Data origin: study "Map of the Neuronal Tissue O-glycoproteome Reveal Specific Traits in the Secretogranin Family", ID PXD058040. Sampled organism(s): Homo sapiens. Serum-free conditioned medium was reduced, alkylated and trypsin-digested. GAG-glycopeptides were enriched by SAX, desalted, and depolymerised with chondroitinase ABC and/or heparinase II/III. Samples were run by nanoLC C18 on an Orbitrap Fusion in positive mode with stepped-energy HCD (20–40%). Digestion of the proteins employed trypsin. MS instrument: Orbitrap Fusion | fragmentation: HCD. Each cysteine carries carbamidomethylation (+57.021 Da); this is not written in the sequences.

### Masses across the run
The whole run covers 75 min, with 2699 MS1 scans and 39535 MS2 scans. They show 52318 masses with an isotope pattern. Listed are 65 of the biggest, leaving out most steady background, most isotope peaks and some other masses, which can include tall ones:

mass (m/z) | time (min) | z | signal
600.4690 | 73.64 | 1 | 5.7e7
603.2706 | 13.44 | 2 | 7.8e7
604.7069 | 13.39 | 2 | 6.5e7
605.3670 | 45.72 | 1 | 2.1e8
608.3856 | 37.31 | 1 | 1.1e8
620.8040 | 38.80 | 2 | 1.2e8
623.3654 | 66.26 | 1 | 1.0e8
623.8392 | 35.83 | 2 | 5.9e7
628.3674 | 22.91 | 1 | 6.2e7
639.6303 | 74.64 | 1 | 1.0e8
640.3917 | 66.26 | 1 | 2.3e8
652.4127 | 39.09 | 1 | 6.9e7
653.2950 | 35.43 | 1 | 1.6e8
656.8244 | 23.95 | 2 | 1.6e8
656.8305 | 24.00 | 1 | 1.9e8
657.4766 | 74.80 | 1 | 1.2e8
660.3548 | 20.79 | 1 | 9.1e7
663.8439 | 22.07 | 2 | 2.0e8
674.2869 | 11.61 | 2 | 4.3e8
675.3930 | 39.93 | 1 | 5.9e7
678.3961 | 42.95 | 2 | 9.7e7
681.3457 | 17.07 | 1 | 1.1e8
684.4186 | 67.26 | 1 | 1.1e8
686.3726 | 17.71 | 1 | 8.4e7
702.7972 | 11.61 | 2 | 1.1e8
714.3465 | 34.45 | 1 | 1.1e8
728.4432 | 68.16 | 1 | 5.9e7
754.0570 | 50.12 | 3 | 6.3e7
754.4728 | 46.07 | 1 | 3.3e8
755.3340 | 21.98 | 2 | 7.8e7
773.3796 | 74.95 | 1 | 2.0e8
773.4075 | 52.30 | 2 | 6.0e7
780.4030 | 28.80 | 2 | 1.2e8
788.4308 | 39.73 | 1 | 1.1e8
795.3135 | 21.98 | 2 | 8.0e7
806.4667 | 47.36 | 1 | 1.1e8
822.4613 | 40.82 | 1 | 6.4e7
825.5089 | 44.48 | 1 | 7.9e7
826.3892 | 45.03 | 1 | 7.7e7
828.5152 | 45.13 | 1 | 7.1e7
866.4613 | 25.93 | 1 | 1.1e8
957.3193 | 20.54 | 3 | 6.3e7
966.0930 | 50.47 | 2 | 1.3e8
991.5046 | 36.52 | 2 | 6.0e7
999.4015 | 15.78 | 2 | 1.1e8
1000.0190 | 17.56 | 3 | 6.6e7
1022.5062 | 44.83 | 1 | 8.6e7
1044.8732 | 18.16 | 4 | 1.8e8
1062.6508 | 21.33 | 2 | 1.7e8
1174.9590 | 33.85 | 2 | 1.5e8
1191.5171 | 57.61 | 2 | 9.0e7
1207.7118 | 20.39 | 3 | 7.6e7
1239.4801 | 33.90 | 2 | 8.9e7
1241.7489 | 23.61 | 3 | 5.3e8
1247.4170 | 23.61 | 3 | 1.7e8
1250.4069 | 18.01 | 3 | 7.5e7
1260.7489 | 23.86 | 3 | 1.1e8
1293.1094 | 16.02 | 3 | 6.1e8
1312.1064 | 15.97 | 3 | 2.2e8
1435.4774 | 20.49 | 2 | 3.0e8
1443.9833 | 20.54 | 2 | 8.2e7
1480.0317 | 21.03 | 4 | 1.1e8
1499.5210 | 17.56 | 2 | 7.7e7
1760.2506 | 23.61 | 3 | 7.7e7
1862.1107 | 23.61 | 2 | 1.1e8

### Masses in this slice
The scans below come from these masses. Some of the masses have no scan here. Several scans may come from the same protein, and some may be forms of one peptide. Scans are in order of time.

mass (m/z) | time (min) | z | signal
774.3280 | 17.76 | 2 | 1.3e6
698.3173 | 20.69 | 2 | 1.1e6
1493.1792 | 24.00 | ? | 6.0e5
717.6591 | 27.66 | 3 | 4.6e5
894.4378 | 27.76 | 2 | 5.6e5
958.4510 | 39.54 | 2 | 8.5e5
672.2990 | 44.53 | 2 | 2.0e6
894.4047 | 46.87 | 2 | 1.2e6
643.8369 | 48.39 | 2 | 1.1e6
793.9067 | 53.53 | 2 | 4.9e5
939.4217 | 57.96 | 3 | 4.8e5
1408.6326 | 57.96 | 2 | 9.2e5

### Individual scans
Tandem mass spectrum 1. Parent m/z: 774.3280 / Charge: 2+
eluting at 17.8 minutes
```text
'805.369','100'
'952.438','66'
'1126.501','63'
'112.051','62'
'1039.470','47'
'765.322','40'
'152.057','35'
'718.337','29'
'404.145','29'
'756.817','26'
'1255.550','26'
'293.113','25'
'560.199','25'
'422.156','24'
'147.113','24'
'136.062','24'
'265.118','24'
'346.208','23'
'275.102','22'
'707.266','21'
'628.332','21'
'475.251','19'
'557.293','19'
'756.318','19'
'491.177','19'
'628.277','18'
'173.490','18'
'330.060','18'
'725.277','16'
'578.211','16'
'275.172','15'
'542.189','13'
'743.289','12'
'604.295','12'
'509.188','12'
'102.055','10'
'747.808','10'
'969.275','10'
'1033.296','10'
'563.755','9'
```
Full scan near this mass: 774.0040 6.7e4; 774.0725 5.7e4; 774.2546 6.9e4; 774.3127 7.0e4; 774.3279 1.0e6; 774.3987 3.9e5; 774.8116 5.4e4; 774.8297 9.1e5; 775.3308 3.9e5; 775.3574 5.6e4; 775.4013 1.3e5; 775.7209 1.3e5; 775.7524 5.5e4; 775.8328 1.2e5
Explained peaks:
102.055,a1
147.113,y1
265.118,a2
275.102,b2-H2O
275.172,y2
293.113,b2
346.208,y3
404.145,b3-H2O
422.156,b3
475.251,y4
491.177,b4-H2O
509.188,b4
563.755,y10++
578.211,b5-H2O
604.295,y5
628.277,y11++
718.337,y6
725.277,b6-H2O
743.289,b6
765.322,prec-H2O++
805.369,y7
952.438,y8
1039.470,y9
1126.501,y10
1255.550,y11
Rank 1: EYESSFSNEEAQK - almost certain, 99%
Protein: Peptidyl-prolyl cis-trans isomerase FKBP4 (FKBP4, Q02790)

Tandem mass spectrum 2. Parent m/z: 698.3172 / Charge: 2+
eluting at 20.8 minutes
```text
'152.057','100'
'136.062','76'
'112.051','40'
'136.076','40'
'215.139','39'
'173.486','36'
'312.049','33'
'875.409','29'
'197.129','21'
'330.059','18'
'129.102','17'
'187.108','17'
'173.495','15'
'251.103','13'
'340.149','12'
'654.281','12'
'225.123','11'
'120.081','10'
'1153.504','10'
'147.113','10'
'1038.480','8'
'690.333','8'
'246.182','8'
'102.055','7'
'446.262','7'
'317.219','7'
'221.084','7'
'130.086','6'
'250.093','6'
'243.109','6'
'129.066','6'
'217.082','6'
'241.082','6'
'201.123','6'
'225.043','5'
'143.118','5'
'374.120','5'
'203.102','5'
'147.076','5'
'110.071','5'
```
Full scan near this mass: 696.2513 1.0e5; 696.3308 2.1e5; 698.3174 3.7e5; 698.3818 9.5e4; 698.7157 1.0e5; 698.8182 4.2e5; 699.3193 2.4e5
Explained peaks:
102.055,a1
129.102,y1-H2O
130.086,y1-NH3
136.076,imm(Y)
147.113,y1
215.139,a2
225.123,b2-H2O
246.182,y2
317.219,y3
340.149,b3-H2O
374.120,int DEE
446.262,y4
690.333,y6
875.409,y8
1038.480,y9
1153.504,y10
Rank 1: EIDYGQDEEAVK - almost certain, 99%
Protein: Poly [ADP-ribose] polymerase 1 (PARP1, P09874)

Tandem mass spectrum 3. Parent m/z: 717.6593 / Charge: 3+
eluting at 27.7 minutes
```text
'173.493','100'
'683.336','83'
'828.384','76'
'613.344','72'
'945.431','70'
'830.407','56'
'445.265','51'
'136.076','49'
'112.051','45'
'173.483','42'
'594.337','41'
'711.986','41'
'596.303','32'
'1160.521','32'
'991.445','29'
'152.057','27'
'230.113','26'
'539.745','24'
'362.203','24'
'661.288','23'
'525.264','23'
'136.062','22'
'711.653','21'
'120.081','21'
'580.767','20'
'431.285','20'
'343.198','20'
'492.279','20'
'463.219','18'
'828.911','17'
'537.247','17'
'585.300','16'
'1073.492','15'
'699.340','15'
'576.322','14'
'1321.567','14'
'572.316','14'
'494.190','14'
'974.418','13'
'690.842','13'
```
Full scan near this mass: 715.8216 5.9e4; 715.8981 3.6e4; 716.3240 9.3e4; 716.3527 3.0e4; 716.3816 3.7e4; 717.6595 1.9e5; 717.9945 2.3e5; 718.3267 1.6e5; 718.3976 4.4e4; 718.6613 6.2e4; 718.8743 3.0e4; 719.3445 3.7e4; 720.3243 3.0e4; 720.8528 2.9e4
Explained peaks: none
Rank 1: unidentified

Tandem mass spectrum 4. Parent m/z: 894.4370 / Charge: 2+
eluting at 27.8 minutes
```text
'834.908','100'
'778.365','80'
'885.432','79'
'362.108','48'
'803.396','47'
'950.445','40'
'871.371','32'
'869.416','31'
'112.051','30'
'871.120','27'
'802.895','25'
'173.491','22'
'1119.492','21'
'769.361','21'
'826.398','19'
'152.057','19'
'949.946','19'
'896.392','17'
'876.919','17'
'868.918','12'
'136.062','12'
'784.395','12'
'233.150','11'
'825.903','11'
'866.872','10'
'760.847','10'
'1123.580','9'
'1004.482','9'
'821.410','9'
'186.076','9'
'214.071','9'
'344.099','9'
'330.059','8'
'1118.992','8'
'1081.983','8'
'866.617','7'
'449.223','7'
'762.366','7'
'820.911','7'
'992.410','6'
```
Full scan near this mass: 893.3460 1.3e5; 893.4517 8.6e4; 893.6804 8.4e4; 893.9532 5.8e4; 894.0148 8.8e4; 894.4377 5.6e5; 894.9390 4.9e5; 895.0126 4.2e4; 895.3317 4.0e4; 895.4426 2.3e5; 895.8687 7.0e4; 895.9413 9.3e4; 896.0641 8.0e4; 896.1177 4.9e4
Explained peaks: none
Rank 1: no confident match

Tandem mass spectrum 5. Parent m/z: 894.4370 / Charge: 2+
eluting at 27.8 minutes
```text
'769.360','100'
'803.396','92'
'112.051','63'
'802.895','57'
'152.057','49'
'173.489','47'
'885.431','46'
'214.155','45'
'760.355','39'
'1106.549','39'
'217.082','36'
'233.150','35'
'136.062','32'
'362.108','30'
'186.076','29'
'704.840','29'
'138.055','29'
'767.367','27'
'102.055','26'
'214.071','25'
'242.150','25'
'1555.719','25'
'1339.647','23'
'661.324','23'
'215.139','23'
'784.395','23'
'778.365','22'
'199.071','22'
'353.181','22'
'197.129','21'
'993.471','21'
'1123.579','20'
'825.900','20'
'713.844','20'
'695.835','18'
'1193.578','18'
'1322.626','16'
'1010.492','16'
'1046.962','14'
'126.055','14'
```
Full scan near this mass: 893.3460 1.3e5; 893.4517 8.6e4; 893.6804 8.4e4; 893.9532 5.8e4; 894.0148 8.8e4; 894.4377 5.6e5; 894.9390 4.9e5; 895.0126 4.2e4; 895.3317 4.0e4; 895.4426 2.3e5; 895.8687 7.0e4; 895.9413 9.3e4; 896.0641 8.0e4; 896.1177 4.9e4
Explained peaks:
102.055,y1-H2O
199.071,int SE-H2O
214.155,a2
215.139,y2-H2O
217.082,int SE
233.150,y2
242.150,b2
353.181,b3-NH3
661.324,b11-H2O++
704.840,b12-H2O++
713.844,b12++
767.367,b6-NH3
769.360,b13-H2O++
778.365,b13++
784.395,b6
825.900,b14-H2O++
885.431,prec-H2O++
993.471,b8-NH3
1010.492,b8
1106.549,b9-NH3
1123.579,b9
1193.578,b10-NH3
1322.626,b11-NH3
1339.647,b11
1555.719,b13
Rank 1: QLQEERPELSESELT - almost certain, 99%
Protein: Nucleolar transcription factor 1 (UBTF, P17480)

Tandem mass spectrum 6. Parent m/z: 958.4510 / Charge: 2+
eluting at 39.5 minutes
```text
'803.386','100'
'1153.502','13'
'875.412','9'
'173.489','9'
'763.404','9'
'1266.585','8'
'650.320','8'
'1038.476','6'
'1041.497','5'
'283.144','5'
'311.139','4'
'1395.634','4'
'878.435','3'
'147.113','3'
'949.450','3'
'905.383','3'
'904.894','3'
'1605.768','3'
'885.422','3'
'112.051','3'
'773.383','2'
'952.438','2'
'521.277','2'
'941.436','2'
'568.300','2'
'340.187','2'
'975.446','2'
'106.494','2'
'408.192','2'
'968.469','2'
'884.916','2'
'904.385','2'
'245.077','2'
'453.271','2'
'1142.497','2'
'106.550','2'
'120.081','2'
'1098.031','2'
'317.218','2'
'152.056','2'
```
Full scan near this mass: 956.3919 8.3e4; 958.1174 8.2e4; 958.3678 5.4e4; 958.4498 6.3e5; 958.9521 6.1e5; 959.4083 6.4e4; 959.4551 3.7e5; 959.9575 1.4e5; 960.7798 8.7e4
Against scan 2, this peptide measures about 520.27 Da heavier. Shared peaks include scan 2's y1, y3, y8, y9 and y10.
Explained peaks:
120.081,imm(F)
147.113,y1
245.077,int DE
283.144,a2
311.139,b2
317.218,y3
340.187,int PLE
408.192,b3
453.271,int PLEI
521.277,b4
568.300,int PLEID
650.320,b5
763.404,b6
803.386,y14++
875.412,y8
878.435,b7
884.916,y15++
885.422,y15++ 13C
949.450,prec-H2O++
1038.476,y9
1041.497,b8
1153.502,y10
1266.585,y11
1395.634,y12
1605.768,y14
Rank 1: FYPLEIDYGQDEEAVK - almost certain, 99%
Protein: Poly [ADP-ribose] polymerase 1 (PARP1, P09874)

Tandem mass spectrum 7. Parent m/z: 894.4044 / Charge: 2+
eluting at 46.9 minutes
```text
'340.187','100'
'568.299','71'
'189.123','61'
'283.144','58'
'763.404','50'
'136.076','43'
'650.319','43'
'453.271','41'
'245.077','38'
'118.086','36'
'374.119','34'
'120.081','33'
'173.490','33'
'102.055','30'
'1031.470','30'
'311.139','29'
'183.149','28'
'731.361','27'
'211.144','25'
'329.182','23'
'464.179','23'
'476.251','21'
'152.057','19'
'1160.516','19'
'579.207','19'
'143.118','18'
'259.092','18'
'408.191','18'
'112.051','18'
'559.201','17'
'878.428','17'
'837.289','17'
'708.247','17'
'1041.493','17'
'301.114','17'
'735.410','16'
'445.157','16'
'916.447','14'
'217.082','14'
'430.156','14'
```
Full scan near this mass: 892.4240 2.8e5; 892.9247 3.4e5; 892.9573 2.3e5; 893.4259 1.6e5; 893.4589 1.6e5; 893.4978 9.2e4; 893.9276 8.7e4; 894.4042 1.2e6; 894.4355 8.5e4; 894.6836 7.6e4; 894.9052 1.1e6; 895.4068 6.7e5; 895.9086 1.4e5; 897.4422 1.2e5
Compared with scan 6, this peptide measures about 128.09 Da lighter. Shared peaks include scan 6's b2, b3, b5, b6, b7 and b8. Shifted by that mass: that scan's y3 to 189.123 (y2 here).
Explained peaks:
102.055,imm(E)
118.086,y1
120.081,imm(F)
136.076,imm(Y)
189.123,y2
283.144,a2
301.114,int GQD
311.139,b2
340.187,int PLE
374.119,int DEE
408.191,b3
430.156,int GQDE
445.157,int DEEA
453.271,int PLEI
464.179,int DYGQ
568.299,int PLEID
650.319,b5
731.361,int PLEIDY
735.410,a6
763.404,b6
878.428,b7
1041.493,b8
Rank 1: FYPLEIDYGQDEEAV - almost certain, 99%
Protein: Poly [ADP-ribose] polymerase 1 (PARP1, P09874)

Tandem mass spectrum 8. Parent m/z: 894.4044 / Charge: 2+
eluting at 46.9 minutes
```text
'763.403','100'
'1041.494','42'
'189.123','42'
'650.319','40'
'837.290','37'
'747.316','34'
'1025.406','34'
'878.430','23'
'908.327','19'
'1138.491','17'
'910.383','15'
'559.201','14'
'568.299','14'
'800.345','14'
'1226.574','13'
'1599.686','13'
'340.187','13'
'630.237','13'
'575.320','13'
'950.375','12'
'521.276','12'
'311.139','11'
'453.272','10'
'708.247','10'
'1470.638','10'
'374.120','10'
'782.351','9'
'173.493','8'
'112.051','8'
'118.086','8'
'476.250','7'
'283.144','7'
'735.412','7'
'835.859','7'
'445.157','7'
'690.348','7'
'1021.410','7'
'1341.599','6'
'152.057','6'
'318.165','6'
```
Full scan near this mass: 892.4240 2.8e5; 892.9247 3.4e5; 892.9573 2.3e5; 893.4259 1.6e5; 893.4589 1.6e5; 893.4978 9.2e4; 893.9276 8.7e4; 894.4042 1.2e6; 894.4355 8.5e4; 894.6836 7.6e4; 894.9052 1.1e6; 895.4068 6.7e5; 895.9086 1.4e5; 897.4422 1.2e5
The same precursor as scan 7 and at about the same time. The peaks in common include that scan's b2, b5, b6, b7, b8, y1 and y2.
Explained peaks:
118.086,y1
189.123,y2
283.144,a2
311.139,b2
318.165,y3
340.187,int PLE
374.120,int DEE
445.157,int DEEA
453.272,int PLEI
521.276,b4
568.299,int PLEID
650.319,b5
735.412,a6
747.316,y7
763.403,b6
878.430,b7
910.383,y8
1025.406,y9
1041.494,b8
1138.491,y10
1226.574,b10
1341.599,b11
1470.638,b12
1599.686,b13
Rank 1: FYPLEIDYGQDEEAV - almost certain, 99%
Protein: Poly [ADP-ribose] polymerase 1 (PARP1, P09874)

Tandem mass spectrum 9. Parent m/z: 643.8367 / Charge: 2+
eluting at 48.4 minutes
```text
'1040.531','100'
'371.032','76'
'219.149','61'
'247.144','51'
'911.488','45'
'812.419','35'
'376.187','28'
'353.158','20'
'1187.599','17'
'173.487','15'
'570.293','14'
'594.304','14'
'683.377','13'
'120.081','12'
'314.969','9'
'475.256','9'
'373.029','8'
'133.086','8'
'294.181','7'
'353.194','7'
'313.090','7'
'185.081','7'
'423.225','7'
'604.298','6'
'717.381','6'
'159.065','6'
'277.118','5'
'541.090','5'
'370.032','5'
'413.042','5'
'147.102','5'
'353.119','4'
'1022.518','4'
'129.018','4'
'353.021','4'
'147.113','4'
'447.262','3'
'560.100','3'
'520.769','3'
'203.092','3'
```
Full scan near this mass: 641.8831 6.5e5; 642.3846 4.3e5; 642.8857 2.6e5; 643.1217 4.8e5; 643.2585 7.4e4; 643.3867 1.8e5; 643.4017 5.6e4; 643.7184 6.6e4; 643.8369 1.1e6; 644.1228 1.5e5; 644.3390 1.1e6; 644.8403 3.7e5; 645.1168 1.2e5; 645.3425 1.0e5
Explained peaks:
120.081,imm(F)
147.113,y1
219.149,a2
247.144,b2
277.118,int FE
294.181,y2
376.187,b3
423.225,y3
447.262,a4
475.256,b4
520.769,y8++
570.293,y4
594.304,y9++
604.298,b5
683.377,y5
717.381,b6
812.419,y6
911.488,y7
1022.518,y8-H2O
1040.531,y8
1187.599,y9
Rank 1: VFEVELFEFK - almost certain, 99%
Protein: Peptidyl-prolyl cis-trans isomerase FKBP4 (FKBP4, Q02790)

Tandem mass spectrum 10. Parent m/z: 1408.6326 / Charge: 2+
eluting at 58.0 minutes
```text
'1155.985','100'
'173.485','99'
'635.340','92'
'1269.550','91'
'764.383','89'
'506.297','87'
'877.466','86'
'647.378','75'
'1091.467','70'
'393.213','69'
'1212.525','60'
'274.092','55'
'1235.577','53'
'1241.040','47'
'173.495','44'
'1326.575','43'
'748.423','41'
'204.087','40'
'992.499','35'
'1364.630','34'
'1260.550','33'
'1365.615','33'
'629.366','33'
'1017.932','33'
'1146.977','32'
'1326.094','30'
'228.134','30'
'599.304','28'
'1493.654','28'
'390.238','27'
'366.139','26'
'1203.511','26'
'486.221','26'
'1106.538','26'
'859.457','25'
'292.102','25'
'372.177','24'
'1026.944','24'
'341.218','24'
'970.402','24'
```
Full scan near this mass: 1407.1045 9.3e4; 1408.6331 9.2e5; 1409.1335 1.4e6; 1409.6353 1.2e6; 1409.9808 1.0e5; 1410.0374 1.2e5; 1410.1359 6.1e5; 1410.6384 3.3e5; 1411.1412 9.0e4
Explained peaks:
228.134,int LGG
341.218,int LGGL
372.177,int LEE
390.238,b3
393.213,y4
506.297,y5
629.366,b6-H2O
635.340,y6
647.378,b6
748.423,b7
764.383,y7
859.457,b8-H2O
877.466,b8
992.499,b9
1106.538,b10
1235.577,b11
1364.630,b12
1493.654,b13
Rank 1: LIYGTVTEDNEEEDDDTLEELGGLF - almost certain, 99%
Protein: Ribosome biogenesis protein BMS1 homolog (BMS1, Q14692)

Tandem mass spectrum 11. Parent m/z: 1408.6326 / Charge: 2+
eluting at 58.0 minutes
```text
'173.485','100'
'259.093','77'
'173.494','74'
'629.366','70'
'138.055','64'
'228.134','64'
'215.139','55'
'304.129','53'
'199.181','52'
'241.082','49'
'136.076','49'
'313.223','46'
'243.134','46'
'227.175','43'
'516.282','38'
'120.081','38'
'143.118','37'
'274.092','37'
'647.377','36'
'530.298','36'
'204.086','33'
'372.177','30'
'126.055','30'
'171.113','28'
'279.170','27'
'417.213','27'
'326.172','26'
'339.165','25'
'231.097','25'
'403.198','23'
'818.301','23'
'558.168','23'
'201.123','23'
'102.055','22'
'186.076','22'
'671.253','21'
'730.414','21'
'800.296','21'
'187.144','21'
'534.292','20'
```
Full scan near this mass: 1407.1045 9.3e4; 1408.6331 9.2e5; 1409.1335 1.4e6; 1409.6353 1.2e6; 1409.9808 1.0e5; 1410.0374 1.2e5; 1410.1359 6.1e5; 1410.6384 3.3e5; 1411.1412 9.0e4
Explained peaks:
102.055,imm(E)
120.081,imm(F)
136.076,imm(Y)
199.181,a2
227.175,b2
228.134,int LGG
279.170,y2
372.177,int LEE
530.298,b5-H2O
629.366,b6-H2O
647.377,b6
730.414,b7-H2O
Rank 1: LIYGTVTEDNEEEDDDTLEELGGLF - about even, 60%
Protein: Ribosome biogenesis protein BMS1 homolog (BMS1, Q14692), if the peptide is right

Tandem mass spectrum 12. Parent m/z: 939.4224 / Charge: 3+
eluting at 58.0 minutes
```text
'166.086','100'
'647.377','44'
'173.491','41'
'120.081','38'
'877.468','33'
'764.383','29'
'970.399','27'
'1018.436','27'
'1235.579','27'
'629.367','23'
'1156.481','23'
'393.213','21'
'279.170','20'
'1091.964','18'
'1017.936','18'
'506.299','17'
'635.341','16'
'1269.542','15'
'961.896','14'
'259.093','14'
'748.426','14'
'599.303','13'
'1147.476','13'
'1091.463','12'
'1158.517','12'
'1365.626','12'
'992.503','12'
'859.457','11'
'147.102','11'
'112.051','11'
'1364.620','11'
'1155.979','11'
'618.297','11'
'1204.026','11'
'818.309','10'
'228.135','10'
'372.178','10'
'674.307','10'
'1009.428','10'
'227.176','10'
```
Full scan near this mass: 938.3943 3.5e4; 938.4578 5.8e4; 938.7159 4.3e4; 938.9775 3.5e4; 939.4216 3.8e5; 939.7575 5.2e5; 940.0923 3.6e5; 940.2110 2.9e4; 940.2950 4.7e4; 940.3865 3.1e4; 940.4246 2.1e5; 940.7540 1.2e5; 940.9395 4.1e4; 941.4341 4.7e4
Same neutral mass as scan 10, in a different charge state and at about the same time. Shared peaks include that scan's b8, b9, b11, b12, y4, y5, y6 and y7.
Explained peaks:
120.081,imm(F)
166.086,y1
227.176,b2
228.135,int LGG
259.093,int EE
279.170,y2
372.178,int LEE
393.213,y4
506.299,y5
629.367,b6-H2O
635.341,y6
647.377,b6
748.426,b7
764.383,y7
859.457,b8-H2O
877.468,b8
992.503,b9
1235.579,b11
1364.620,b12
1365.626,b12 13C
Rank 1: LIYGTVTEDNEEEDDDTLEELGGLF - almost certain, 99%
Protein: Ribosome biogenesis protein BMS1 homolog (BMS1, Q14692)

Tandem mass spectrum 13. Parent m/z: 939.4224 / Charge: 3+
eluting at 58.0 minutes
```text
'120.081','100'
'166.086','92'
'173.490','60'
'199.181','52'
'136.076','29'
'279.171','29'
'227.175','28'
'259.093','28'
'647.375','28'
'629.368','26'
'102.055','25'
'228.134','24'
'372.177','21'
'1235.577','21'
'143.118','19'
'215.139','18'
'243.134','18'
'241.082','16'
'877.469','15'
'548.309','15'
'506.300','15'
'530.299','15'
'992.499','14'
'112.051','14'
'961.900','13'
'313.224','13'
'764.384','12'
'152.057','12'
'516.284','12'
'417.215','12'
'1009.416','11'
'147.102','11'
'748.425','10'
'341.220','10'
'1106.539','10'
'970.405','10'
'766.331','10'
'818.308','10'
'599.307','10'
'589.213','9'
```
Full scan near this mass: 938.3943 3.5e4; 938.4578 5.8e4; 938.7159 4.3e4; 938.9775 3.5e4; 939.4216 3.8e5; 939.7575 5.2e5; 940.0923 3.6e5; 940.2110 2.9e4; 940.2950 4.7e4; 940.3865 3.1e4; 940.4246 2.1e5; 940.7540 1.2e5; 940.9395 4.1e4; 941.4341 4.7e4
Same precursor as scan 12 and at about the same time. Shared peaks include that scan's b7, b8, b9, b11, y1, y2, y5 and y7.
Explained peaks:
102.055,imm(E)
120.081,imm(F)
136.076,imm(Y)
166.086,y1
199.181,a2
215.139,int TL
227.175,b2
228.134,int LGG
241.082,int EE-H2O
243.134,int LE
259.093,int EE
279.171,y2
341.220,int LGGL
372.177,int LEE
506.300,y5
530.299,b5-H2O
548.309,b5
629.368,b6-H2O
647.375,b6
748.425,b7
764.384,y7
877.469,b8
992.499,b9
1106.539,b10
1235.577,b11
Rank 1: LIYGTVTEDNEEEDDDTLEELGGLF - almost certain, 99%
Protein: Ribosome biogenesis protein BMS1 homolog (BMS1, Q14692)

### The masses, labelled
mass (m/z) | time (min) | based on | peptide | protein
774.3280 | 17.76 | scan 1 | EYESSFSNEEAQK | FKBP4
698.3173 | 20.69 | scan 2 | EIDYGQDEEAVK | PARP1
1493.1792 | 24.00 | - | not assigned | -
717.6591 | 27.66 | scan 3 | not assigned | -
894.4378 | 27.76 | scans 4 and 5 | QLQEERPELSESELT | UBTF
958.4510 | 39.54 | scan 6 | FYPLEIDYGQDEEAVK | PARP1
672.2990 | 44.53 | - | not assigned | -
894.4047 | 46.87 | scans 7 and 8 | FYPLEIDYGQDEEAV | PARP1
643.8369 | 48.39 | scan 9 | VFEVELFEFK | FKBP4
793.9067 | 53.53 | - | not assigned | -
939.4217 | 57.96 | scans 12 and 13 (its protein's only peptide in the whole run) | LIYGTVTEDNEEEDDDTLEELGGLF | BMS1 (rests on one peptide)
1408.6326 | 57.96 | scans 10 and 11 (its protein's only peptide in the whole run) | LIYGTVTEDNEEEDDDTLEELGGLF | BMS1 (rests on one peptide)

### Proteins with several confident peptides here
- Scans 1 and 9: 2 peptides of Peptidyl-prolyl cis-trans isomerase FKBP4 (FKBP4, Q02790). These scans cover residues 129-138 and 301-313 of its 459 residues.
- Scans 2, 6, 7 and 8: 3 peptides of Poly [ADP-ribose] polymerase 1 (PARP1, P09874). These scans cover residues 638-653 of its 1014 residues.